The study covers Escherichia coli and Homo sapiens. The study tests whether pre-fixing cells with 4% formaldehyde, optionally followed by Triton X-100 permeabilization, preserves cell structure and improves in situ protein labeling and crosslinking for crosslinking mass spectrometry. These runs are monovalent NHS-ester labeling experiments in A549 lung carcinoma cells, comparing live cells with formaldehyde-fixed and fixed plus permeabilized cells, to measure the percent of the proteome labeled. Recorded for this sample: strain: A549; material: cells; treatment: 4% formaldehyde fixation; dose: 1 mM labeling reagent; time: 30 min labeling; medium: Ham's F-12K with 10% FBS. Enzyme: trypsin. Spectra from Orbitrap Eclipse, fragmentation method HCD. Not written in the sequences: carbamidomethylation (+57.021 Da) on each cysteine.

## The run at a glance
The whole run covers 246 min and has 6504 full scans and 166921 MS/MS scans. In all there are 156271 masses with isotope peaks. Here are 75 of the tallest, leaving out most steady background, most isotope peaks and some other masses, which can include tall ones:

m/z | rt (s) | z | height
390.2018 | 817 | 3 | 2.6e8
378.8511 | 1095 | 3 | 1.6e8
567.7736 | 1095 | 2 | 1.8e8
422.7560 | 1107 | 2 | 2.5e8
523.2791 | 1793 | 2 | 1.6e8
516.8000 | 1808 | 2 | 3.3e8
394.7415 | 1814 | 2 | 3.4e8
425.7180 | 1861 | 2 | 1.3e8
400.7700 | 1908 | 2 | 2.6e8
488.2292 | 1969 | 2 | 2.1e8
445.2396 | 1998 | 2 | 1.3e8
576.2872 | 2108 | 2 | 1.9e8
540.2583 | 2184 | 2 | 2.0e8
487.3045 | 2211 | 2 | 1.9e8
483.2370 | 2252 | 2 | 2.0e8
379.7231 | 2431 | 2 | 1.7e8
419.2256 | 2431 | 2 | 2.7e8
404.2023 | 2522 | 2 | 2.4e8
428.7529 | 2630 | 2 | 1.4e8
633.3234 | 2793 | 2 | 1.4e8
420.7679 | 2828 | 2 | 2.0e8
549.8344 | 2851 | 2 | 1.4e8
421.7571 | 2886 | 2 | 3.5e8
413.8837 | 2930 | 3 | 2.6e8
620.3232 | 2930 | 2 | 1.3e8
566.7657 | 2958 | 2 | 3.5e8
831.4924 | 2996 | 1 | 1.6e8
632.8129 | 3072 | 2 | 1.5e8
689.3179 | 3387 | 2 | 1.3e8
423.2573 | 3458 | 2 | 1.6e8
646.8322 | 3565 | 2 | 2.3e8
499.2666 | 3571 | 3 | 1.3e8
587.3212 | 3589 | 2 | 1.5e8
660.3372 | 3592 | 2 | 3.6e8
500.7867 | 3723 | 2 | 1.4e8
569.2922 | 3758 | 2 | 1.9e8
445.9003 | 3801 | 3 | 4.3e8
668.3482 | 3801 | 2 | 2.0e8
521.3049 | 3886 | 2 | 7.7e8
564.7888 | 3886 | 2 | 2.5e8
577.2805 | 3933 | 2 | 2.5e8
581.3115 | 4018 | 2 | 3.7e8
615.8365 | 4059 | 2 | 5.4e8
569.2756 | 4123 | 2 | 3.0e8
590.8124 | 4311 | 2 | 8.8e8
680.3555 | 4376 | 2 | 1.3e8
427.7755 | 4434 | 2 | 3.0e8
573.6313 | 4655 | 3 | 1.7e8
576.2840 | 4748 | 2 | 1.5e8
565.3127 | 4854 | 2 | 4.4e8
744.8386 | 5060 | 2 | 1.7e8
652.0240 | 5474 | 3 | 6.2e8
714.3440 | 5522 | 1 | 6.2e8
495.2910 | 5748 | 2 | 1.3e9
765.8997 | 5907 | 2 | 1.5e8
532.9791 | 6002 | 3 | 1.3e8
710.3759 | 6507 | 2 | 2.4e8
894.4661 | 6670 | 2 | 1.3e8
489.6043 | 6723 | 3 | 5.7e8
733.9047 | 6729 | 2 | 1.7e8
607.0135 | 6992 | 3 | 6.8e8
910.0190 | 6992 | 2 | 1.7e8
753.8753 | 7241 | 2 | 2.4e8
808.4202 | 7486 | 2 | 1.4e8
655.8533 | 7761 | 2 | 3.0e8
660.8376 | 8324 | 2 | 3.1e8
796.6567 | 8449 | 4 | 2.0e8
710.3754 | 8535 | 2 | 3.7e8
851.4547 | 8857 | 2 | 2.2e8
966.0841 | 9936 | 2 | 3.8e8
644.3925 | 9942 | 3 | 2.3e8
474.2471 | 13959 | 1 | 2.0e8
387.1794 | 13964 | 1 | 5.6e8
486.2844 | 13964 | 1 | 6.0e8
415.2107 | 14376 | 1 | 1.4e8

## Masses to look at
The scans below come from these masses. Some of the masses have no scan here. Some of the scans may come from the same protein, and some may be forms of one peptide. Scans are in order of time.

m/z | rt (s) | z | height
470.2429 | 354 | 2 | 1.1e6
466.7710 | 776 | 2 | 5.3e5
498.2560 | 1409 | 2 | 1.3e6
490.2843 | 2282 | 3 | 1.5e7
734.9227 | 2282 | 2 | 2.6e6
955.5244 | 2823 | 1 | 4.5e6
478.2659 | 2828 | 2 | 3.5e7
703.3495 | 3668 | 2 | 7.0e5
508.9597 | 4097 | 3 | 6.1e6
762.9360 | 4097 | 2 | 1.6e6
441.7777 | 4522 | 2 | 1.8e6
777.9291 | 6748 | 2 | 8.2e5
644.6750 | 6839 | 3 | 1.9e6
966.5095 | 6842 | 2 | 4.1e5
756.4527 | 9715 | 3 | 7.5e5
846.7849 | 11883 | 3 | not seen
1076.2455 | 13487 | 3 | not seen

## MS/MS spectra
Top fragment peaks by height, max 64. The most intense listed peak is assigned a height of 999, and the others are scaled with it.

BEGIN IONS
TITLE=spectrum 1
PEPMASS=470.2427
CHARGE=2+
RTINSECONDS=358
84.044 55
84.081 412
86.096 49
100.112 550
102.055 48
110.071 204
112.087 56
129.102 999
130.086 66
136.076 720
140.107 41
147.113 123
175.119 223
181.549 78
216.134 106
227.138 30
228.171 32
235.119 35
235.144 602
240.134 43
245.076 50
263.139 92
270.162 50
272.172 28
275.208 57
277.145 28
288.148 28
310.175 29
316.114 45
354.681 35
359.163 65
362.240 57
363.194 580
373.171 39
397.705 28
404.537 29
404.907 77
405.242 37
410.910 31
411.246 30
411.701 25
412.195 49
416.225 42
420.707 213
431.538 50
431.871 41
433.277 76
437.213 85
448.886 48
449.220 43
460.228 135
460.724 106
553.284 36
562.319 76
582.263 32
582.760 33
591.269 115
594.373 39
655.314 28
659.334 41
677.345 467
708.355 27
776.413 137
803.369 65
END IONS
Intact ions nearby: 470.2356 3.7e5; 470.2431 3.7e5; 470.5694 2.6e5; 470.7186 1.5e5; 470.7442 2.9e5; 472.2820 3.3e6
What each peak is: 147.11 [y1 +K] | 275.21 [y2 +K] | 362.24 [y3 +S] | 433.28 [y4 +A] | 562.32 [y5 +E] | 677.35 [y6 +D] | 776.41 [y7 +V] | 263.14 [b2 +YV] | 129.10 [y1-H2O] | 130.09 [y1-NH3] | 659.33 [y6-H2O] | 235.14 [a2] | 316.11 [int(DEA)] | 84.04 [Imm-E-H2O] | 84.08 [Imm-K-NH3] | 102.06 [Imm-E] | 136.08 [Imm-Y]
Rank 1: YVDEASKK [0.99]

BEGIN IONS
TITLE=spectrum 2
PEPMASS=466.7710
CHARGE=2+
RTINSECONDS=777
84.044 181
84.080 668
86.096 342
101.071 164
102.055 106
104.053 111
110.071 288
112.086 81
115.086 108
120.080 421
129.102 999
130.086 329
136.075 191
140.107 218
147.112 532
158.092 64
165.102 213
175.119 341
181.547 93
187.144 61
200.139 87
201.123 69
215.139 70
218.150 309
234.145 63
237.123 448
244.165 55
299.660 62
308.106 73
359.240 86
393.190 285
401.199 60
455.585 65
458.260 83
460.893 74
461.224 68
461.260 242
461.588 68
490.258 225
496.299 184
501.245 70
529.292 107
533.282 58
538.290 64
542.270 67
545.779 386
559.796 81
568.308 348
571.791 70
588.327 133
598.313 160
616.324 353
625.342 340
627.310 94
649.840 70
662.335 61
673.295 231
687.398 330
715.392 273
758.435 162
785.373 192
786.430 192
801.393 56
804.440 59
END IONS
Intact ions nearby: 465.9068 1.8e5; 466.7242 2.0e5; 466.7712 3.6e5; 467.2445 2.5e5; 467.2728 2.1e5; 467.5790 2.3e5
What each peak is: 147.11 [y1 +K] | 218.15 [y2 +A] | 529.29 [b5] | 616.32 [b6 +S] | 715.39 [b7 +V] | 786.43 [b8 +A] | 129.10 [y1-H2O] | 130.09 [y1-NH3] | 200.14 [y2-H2O] | 201.12 [y2-NH3] | 598.31 [b6-H2O] | 299.66 [b6-H2O(2+)] | 588.33 [a6] | 687.40 [a7] | 758.44 [a8] | 458.26 [precursor-NH3(2+)] | 84.08 [Imm-K-NH3] | 104.05 [Imm-M] | 112.09 [Imm-R-NH3]
Rank 1: RVAAMSVAK [0.99]

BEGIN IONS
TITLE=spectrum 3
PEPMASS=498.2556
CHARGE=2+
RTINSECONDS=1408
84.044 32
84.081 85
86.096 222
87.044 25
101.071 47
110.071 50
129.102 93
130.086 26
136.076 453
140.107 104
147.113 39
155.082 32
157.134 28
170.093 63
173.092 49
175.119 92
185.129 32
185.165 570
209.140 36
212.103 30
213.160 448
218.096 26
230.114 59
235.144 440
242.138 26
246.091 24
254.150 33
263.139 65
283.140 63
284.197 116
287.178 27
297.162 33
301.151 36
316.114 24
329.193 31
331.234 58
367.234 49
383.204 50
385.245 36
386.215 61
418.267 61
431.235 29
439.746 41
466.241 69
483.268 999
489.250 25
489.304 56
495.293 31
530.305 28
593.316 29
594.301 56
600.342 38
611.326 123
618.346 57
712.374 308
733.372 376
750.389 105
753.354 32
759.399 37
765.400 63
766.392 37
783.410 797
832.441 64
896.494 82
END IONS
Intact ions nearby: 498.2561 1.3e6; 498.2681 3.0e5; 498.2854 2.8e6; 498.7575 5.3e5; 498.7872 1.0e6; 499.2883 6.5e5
Compared with scan 1, this peptide measures about 56.03 Da heavier. The peaks in common include that scan's b2 and y1. Moved by the same mass: that scan's y2 to 331.23, y3 to 418.27, y4 to 489.30, y5 to 618.35, y6 to 733.37.
What each peak is: 147.11 [y1 +K] | 331.23 [y2 +K[Propionyl]] | 418.27 [y3 +S] | 489.30 [y4 +A] | 618.35 [y5 +E] | 733.37 [y6 +D] | 832.44 [y7 +V] | 263.14 [b2 +YV] | 129.10 [y1-H2O] | 130.09 [y1-NH3] | 600.34 [y5-H2O] | 235.14 [a2] | 489.25 [precursor-H2O(2+)] | 316.11 [int(DEA)] | 84.04 [Imm-E-H2O] | 84.08 [Imm-K-NH3] | 136.08 [Imm-Y]
Rank 1: YVDEASK[Propionyl]K [0.75]

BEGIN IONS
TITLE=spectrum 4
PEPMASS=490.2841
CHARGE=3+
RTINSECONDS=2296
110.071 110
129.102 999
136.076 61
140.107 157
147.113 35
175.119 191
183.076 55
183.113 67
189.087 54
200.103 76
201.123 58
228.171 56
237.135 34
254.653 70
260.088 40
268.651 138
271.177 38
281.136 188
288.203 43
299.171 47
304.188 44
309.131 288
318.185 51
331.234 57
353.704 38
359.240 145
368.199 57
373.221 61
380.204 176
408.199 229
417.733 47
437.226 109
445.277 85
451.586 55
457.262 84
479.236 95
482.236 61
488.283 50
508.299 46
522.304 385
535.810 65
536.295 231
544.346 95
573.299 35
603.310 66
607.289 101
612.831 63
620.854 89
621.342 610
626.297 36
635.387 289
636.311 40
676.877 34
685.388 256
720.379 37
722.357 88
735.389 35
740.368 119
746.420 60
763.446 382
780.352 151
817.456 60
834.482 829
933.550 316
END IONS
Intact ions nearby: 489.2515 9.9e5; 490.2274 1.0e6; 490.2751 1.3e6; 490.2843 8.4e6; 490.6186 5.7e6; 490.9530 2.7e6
What each peak is: 175.12 [y1 +R] | 288.20 [y2 +I] | 359.24 [y3 +A] | 522.30 [y4 +Y] | 635.39 [y5 +I] | 763.45 [y6 +Q] | 834.48 [y7 +A] | 933.55 [y8 +V] | 535.81 [y9(2+) +H] | 621.34 [y12(2+) +GGG] | 685.39 [y13(2+) +K] | 457.26 [y13(3+)] | 228.17 [b2 +VK] | 536.30 [b6] | 268.65 [b6(2+)] | 318.19 [b7(2+) +V] | 353.70 [b8(2+) +A] | 417.73 [b9(2+) +Q] | 271.18 [y2-NH3] | 746.42 [y6-NH3] | 817.46 [y7-NH3] | 612.83 [y12-NH3(2+)] | 676.88 [y13-NH3(2+)] | 508.30 [a6] | 200.10 [int(AQ)] | 237.14 [int(HV)] | 299.17 [int(VAQ)] | 309.13 [int(GGGH)] | 110.07 [Imm-H] | 136.08 [Imm-Y]
Rank 1: VKGGGHVAQIYAIR [0.99]

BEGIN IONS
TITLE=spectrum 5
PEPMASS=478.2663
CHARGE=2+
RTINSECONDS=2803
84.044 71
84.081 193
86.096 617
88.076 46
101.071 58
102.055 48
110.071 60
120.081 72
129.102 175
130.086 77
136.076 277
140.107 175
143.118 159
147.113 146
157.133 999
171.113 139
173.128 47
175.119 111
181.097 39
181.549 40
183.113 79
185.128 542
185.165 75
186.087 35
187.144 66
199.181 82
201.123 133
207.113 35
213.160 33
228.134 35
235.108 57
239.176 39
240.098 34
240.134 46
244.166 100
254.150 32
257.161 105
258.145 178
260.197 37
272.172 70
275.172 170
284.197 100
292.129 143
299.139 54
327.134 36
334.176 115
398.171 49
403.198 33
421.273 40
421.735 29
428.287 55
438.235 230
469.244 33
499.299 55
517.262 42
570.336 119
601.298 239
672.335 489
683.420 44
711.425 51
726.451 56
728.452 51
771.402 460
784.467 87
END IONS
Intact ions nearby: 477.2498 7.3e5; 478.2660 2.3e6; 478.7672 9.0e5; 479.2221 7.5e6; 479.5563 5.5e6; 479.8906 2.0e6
What each peak is: 147.11 [y1 +K] | 275.17 [y2 +Q] | 438.24 [y3 +Y] | 601.30 [y4 +Y] | 672.34 [y5 +A] | 771.40 [y6 +V] | 185.13 [b2 +AL] | 284.20 [b3 +V] | 129.10 [y1-H2O] | 130.09 [y1-NH3] | 257.16 [y2-H2O] | 258.15 [y2-NH3] | 157.13 [a2] | 143.12 [int(VA-CO)] | 171.11 [int(VA)] | 185.17 [int(LV-CO)] | 207.11 [int(AY-CO)] | 213.16 [int(LV)] | 235.11 [int(AY)] | 292.13 [int(YQ)] | 299.14 [int(YY-CO)] | 327.13 [int(YY)] | 334.18 [int(VAY)] | 398.17 [int(AYY)] | 84.04 [Imm-Q-NH3] | 84.08 [Imm-K-NH3] | 86.10 [Imm-L/I] | 101.07 [Imm-Q] | 136.08 [Imm-Y]
Rank 1: ALVAYYQK [0.99]

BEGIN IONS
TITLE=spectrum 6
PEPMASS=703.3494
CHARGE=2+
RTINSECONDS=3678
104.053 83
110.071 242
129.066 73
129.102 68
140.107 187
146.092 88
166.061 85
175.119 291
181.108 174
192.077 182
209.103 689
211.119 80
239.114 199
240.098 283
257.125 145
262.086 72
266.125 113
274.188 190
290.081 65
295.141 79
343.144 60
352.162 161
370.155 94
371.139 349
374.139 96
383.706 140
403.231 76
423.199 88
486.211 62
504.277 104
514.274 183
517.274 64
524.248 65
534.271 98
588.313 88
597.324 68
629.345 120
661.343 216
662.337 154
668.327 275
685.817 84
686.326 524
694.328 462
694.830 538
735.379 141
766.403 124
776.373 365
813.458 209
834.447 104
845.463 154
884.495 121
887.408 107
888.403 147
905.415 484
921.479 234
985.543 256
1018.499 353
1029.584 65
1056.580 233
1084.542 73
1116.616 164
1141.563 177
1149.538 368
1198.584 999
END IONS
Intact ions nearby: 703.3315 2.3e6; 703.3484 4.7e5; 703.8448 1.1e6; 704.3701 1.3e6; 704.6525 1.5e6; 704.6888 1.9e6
What each peak is: 175.12 [y1 +R] | 514.27 [y6] | 661.34 [y7 +F] | 845.46 [y8 +K[Propionyl]] | 1029.58 [y9 +K[Propionyl]] | 1116.62 [y10 +S] | 290.08 [b2 +CE] | 262.09 [a2] | 694.83 [precursor-NH3(2+)]
Rank 1: CESK[Propionyl]K[Propionyl]FGGPGAR [0.40]

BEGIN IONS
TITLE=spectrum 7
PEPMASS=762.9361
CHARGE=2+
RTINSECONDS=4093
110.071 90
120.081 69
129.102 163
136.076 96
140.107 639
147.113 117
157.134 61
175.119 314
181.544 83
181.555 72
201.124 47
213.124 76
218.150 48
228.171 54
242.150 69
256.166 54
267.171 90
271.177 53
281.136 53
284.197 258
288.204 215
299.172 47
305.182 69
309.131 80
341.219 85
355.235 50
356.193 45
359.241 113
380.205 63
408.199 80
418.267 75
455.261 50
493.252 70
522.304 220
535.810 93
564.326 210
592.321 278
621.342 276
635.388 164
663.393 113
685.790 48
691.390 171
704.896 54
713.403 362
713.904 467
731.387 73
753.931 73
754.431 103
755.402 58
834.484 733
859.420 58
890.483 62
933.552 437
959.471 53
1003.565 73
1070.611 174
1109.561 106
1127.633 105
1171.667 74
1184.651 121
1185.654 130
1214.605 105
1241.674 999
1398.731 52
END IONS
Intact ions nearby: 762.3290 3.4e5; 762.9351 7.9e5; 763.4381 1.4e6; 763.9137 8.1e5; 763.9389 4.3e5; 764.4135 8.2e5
Compared with scan 4, this peptide measures about 56.03 Da heavier. Shared peaks include that scan's y2, y3, y4, y5, y7, y8, y9(2+) and y12(2+). Moved by the same mass, divided by the ion's charge: that scan's b2 to 284.20, b6 to 592.32, y13(2+) to 713.40.
What each peak is: 175.12 [y1 +R] | 288.20 [y2 +I] | 359.24 [y3 +A] | 522.30 [y4 +Y] | 635.39 [y5 +I] | 834.48 [y7 +AQ] | 933.55 [y8 +V] | 1070.61 [y9 +H] | 535.81 [y9(2+)] | 1127.63 [y10 +G] | 564.33 [y10(2+)] | 1184.65 [y11 +G] | 1241.67 [y12 +G] | 621.34 [y12(2+)] | 713.40 [y13(2+) +K[Propionyl]] | 284.20 [b2 +VK[Propionyl]] | 341.22 [b3 +G] | 455.26 [b5 +GG] | 592.32 [b6 +H] | 691.39 [b7 +V] | 890.48 [b9 +AQ] | 1003.57 [b10 +I] | 271.18 [y2-NH3] | 704.90 [y13-NH3(2+)] | 267.17 [b2-NH3] | 663.39 [a7] | 753.93 [precursor-H2O(2+)] | 754.43 [precursor-NH3(2+)] | 242.15 [int(K[Propionyl]G)] | 299.17 [int(K[Propionyl]GG)] | 309.13 [int(GGGH)] | 356.19 [int(K[Propionyl]GGG)] | 110.07 [Imm-H] | 136.08 [Imm-Y] | 713.90 [y13(2+) M+1] | 1185.65 [y11 M+1]
Rank 1: VK[Propionyl]GGGHVAQIYAIR [0.90]

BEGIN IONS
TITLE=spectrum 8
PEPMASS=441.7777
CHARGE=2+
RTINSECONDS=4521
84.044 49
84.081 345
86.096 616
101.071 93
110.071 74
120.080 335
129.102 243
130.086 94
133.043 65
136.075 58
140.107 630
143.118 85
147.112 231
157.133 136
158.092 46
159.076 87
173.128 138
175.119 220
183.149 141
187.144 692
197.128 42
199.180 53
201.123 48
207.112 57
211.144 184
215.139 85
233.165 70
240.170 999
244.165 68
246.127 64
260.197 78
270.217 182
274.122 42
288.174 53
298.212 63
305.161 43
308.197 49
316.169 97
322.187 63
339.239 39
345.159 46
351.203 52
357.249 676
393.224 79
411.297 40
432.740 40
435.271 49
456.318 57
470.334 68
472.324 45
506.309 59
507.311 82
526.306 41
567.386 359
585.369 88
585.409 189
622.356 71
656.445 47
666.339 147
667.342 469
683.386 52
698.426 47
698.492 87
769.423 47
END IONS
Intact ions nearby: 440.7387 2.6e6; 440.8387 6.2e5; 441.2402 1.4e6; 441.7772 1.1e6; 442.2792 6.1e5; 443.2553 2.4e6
What each peak is: 147.11 [y1 +K] | 260.20 [y2 +L] | 357.25 [y3 +P] | 470.33 [y4 +L] | 567.39 [y5 +P] | 698.43 [y6 +M] | 316.17 [b2 +K[Propionyl]M] | 526.31 [b4 +PL] | 129.10 [y1-H2O] | 130.09 [y1-NH3] | 339.24 [y3-H2O] | 157.13 [a1] | 288.17 [a2] | 308.20 [int(PLP)] | 84.08 [Imm-K-NH3] | 86.10 [Imm-L/I]
Rank 1: K[Propionyl]MPLPLK [0.90]

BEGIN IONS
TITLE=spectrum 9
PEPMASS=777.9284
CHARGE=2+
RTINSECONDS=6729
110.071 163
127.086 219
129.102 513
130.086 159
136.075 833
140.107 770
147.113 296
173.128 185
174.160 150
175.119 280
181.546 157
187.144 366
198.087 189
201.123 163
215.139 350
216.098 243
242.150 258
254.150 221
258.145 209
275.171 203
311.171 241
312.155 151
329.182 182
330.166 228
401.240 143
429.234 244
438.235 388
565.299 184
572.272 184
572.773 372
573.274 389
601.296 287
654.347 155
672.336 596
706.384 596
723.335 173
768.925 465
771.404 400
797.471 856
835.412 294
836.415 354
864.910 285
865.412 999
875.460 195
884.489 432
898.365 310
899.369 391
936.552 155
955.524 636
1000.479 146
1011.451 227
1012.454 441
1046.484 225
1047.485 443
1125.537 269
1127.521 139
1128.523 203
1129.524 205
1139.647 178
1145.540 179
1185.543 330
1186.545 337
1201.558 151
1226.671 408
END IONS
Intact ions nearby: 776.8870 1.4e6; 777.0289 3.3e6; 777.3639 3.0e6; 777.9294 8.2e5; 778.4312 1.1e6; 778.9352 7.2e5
Against scan 5, the neutral mass is about 599.32 Da heavier. Shared peaks include that scan's y1, y2, y3, y4, y5 and y6.
What each peak is: 147.11 [y1 +K] | 275.17 [y2 +Q] | 438.24 [y3 +Y] | 601.30 [y4 +Y] | 672.34 [y5 +A] | 771.40 [y6 +V] | 884.49 [y7 +L] | 955.52 [y8 +A] | 1139.65 [y9 +K[Propionyl]] | 1226.67 [y10 +S] | 216.10 [b2 +QS] | 329.18 [b3 +I] | 129.10 [y1-H2O] | 130.09 [y1-NH3] | 258.15 [y2-NH3] | 198.09 [b2-H2O] | 311.17 [b3-H2O] | 312.16 [b3-NH3] | 654.35 [b6-NH3] | 936.55 [b9-H2O] | 768.93 [precursor-H2O(2+)] | 136.08 [Imm-Y]
Rank 1: QSISK[Propionyl]ALVAYYQK [0.90]

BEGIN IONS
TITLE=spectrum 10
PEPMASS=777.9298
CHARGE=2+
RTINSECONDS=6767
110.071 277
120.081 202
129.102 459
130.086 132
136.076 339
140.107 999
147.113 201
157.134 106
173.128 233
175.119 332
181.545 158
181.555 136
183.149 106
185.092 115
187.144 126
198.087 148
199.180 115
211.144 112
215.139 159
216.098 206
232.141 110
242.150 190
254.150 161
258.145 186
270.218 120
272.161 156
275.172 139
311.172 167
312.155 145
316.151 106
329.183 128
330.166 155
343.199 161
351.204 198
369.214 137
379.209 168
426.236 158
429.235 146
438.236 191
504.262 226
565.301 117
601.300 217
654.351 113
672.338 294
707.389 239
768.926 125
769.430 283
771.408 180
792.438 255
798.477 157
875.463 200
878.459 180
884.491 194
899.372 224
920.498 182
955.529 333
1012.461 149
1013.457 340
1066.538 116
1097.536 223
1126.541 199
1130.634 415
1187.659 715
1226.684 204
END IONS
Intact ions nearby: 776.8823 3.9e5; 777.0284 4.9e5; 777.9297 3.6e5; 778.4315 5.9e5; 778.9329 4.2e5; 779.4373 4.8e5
Same precursor as scan 9. Shared peaks include scan 9's y2, y3, y4, y5, y6, y7, y8 and y10.
What each peak is: 147.11 [y1 +K] | 275.17 [y2 +Q] | 438.24 [y3 +Y] | 601.30 [y4 +Y] | 672.34 [y5 +A] | 771.41 [y6 +V] | 884.49 [y7 +L] | 955.53 [y8 +A] | 1226.68 [y10 +SK[Propionyl]] | 216.10 [b2 +QS] | 329.18 [b3 +I] | 129.10 [y1-H2O] | 130.09 [y1-NH3] | 258.15 [y2-NH3] | 198.09 [b2-H2O] | 311.17 [b3-H2O] | 312.16 [b3-NH3] | 654.35 [b6-NH3] | 768.93 [precursor-H2O(2+)] | 343.20 [int(SK[Propionyl]A)] | 136.08 [Imm-Y]
Rank 1: QSISK[Propionyl]ALVAYYQK [0.90]

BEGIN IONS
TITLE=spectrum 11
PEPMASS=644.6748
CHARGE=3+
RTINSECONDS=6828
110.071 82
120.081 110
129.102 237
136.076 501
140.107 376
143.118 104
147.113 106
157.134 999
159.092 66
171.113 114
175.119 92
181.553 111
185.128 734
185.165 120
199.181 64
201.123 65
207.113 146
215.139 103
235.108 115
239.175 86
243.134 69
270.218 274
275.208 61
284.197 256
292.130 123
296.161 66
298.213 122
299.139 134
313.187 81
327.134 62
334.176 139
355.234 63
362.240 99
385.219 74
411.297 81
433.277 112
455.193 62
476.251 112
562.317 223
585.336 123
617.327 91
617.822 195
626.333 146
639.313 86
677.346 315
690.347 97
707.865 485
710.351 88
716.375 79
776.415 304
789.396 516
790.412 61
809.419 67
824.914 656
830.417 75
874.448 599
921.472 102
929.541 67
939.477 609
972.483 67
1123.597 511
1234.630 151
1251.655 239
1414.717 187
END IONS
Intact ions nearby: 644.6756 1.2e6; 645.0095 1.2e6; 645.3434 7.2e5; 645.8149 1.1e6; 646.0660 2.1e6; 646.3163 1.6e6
Against scan 5, the neutral mass is about 976.48 Da heavier. Recurring here: scan 5's b2, b3 and y1. Shifted by that mass: that scan's y2 to 1251.66 (y10 here), y3 to 1414.72 (y11 here).
What each peak is: 147.11 [y1 +K] | 275.21 [y2 +K] | 362.24 [y3 +S] | 433.28 [y4 +A] | 562.32 [y5 +E] | 677.35 [y6 +D] | 776.42 [y7 +V] | 939.48 [y8 +Y] | 1123.60 [y9 +K[Propionyl]] | 1251.66 [y10 +Q] | 626.33 [y10(2+)] | 1414.72 [y11 +Y] | 707.87 [y11(2+)] | 789.40 [y12(2+) +Y] | 824.91 [y13(2+) +A] | 874.45 [y14(2+) +V] | 185.13 [b2 +AL] | 284.20 [b3 +V] | 355.23 [b4 +A] | 809.42 [b7 +YYQ] | 129.10 [y1-H2O] | 921.47 [y8-H2O] | 1234.63 [y10-NH3] | 617.33 [y10-H2O(2+)] | 617.82 [y10-NH3(2+)] | 157.13 [a2] | 143.12 [int(VA-CO)] | 171.11 [int(VA)] | 207.11 [int(AY-CO)] | 235.11 [int(AY)] | 292.13 [int(YQ)] | 299.14 [int(YY-CO)] | 313.19 [int(QK[Propionyl])] | 327.13 [int(YY)] | 334.18 [int(VAY)] | 455.19 [int(YYQ)] | 476.25 [int(YQK[Propionyl])] | 639.31 [int(YYQK[Propionyl])] | 136.08 [Imm-Y]
Rank 1: ALVAYYQK[Propionyl]YVDEASKK [0.90]

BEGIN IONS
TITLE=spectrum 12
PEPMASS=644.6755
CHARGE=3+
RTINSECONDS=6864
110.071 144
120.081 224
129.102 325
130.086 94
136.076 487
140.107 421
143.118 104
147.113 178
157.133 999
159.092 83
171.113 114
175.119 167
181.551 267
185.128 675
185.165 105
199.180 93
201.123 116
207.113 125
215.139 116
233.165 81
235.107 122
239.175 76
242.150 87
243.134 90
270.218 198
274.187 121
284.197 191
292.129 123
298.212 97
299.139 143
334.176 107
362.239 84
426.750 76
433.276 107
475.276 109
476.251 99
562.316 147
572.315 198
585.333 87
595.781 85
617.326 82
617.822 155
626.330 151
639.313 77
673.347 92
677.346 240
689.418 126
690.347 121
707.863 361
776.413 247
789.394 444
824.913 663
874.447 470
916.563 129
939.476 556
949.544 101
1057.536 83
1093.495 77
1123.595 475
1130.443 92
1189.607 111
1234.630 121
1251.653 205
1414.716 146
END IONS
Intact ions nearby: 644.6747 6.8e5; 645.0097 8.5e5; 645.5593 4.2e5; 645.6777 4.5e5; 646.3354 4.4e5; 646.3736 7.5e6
Same precursor as scan 11. Shared peaks include that scan's y9, y10, y10(2+), y11, y11(2+), y12(2+), y13(2+) and y14(2+).
What each peak is: 147.11 [y1 +K] | 362.24 [y3 +SK] | 433.28 [y4 +A] | 562.32 [y5 +E] | 677.35 [y6 +D] | 776.41 [y7 +V] | 939.48 [y8 +Y] | 1123.60 [y9 +K[Propionyl]] | 1251.65 [y10 +Q] | 626.33 [y10(2+)] | 1414.72 [y11 +Y] | 707.86 [y11(2+)] | 789.39 [y12(2+) +Y] | 824.91 [y13(2+) +A] | 874.45 [y14(2+) +V] | 185.13 [b2 +AL] | 284.20 [b3 +V] | 129.10 [y1-H2O] | 130.09 [y1-NH3] | 1234.63 [y10-NH3] | 617.33 [y10-H2O(2+)] | 617.82 [y10-NH3(2+)] | 157.13 [a2] | 143.12 [int(VA-CO)] | 171.11 [int(VA)] | 207.11 [int(AY-CO)] | 235.11 [int(AY)] | 292.13 [int(YQ)] | 334.18 [int(VAY)] | 476.25 [int(YQK[Propionyl])] | 639.31 [int(YYQK[Propionyl])] | 136.08 [Imm-Y]
Rank 1: ALVAYYQK[Propionyl]YVDEASKK [0.90]

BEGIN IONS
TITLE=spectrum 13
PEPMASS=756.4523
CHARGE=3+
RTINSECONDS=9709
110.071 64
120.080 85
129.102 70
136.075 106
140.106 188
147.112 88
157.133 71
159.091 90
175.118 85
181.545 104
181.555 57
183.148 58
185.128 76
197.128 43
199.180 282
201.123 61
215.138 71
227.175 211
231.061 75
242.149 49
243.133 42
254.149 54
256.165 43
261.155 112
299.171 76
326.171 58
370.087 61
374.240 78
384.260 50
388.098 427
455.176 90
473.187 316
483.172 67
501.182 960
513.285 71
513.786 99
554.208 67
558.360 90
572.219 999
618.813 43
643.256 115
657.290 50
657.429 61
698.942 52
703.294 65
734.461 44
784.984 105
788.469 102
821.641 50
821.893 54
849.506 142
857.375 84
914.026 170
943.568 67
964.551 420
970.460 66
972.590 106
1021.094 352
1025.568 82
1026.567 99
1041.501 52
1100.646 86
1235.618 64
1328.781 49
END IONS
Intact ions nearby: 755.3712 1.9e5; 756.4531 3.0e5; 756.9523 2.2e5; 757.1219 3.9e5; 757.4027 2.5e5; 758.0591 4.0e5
What each peak is: 175.12 [y1 +R] | 943.57 [y9] | 698.94 [y12(2+) +K[Propionyl]IR] | 734.46 [y13(2+) +A] | 784.98 [y14(2+) +T] | 849.51 [y15(2+) +E] | 914.03 [y16(2+) +E] | 964.55 [y17(2+) +T] | 1021.09 [y18(2+) +I] | 227.18 [b2 +LI] | 199.18 [a2] | 242.15 [int(AVA)] | 120.08 [Imm-F]
Rank 1: LIITEETAK[Propionyl]IRPFAVAAVLR [0.40]

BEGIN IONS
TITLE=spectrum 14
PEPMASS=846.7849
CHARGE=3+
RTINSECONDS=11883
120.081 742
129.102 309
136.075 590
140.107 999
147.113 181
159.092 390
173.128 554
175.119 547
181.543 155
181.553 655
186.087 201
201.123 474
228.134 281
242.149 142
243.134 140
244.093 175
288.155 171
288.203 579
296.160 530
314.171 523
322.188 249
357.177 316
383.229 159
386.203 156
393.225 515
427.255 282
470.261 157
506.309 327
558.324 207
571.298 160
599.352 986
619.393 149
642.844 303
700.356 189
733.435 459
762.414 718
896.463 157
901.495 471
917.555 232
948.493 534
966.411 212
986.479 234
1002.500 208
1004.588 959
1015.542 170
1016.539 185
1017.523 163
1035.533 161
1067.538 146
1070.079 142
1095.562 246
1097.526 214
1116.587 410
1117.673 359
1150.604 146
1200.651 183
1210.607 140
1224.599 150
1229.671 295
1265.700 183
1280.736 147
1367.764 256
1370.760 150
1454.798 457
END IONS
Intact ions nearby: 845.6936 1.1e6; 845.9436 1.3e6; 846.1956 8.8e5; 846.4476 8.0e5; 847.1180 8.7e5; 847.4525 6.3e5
What each peak is: 147.11 [y1 +K] | 901.50 [y7] | 1015.54 [y8 +N] | 1116.59 [y9 +T] | 1229.67 [y10 +L] | 228.13 [b3 +GGL] | 357.18 [b4 +E] | 470.26 [b5 +L] | 1097.53 [b13] | 1210.61 [b14 +L] | 129.10 [y1-H2O] | 159.09 [Imm-W] | 1016.54 [y8 M+1]
Rank 1: GGLELGDAGAAGQLVLTNPWNIMIK [0.90]
Likely also present: ASLDRPFTNLESAFYSIVGLSSLGAQVPDAKK, 4+, precursor 846.20. Ions: 558.32 [y5] | 1002.50 [b9] | 1200.65 [y12] | 1370.76 [y14]

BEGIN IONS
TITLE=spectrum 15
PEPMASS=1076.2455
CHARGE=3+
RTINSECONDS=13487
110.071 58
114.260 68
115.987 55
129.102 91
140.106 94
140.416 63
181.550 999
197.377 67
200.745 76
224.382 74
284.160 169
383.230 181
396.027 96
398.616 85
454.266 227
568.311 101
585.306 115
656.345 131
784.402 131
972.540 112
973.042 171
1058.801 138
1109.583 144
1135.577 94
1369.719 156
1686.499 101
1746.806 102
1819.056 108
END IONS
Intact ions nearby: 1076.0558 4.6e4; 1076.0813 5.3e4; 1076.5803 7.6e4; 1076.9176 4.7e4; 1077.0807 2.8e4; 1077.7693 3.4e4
What each peak is: 972.54 [y18(2+)] | 284.16 [b3 +[Acetyl]-AVA] | 383.23 [b4 +V] | 454.27 [b5 +A] | 585.31 [b6 +M] | 656.35 [b7 +A] | 784.40 [b9 +GA] | 129.10 [y1-H2O] | 973.04 [y18(2+) M+1]
Rank 1: [Acetyl]-AVAVAMAGALIGSEPGPAEELAKLEYLSLVSK [0.60]

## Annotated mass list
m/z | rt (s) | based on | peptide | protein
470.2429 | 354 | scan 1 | YVDEASKK | RPS16
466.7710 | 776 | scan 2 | RVAAMSVAK | DHX8 (or a close relative)
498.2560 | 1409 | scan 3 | YVDEASK[Propionyl]K (uncertain) | RPS16, if the peptide is right
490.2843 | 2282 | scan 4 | VKGGGHVAQIYAIR | RPS16
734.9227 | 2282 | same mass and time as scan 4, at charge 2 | VKGGGHVAQIYAIR | RPS16
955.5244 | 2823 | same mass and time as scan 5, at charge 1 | ALVAYYQK | RPS16
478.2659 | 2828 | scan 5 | ALVAYYQK | RPS16
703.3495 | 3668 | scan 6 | CESK[Propionyl]K[Propionyl]FGGPGAR (only a guess) | RPS16, if the peptide is right
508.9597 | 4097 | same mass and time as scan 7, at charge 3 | VK[Propionyl]GGGHVAQIYAIR | RPS16
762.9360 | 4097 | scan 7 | VK[Propionyl]GGGHVAQIYAIR | RPS16
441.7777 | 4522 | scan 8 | K[Propionyl]MPLPLK | FARSB
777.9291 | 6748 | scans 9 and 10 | QSISK[Propionyl]ALVAYYQK | RPS16
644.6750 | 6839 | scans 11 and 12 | ALVAYYQK[Propionyl]YVDEASKK | RPS16
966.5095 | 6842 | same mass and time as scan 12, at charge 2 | ALVAYYQK[Propionyl]YVDEASKK | RPS16
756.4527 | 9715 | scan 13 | LIITEETAK[Propionyl]IRPFAVAAVLR (only a guess) | FARSB, if the peptide is right
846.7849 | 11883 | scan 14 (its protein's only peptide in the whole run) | GGLELGDAGAAGQLVLTNPWNIMIK | DNTTIP1 (rests on one peptide)
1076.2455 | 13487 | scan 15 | [Acetyl]-AVAVAMAGALIGSEPGPAEELAKLEYLSLVSK (uncertain) | DHX8, if the peptide is right

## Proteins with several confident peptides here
- Scans 1, 4, 5, 7, 9, 10, 11 and 12: 5 peptides of Small ribosomal subunit protein uS9 (RPS16, P62249). These scans cover residues 72-106 of its 146 residues. Scans 3 and 6 may belong here too.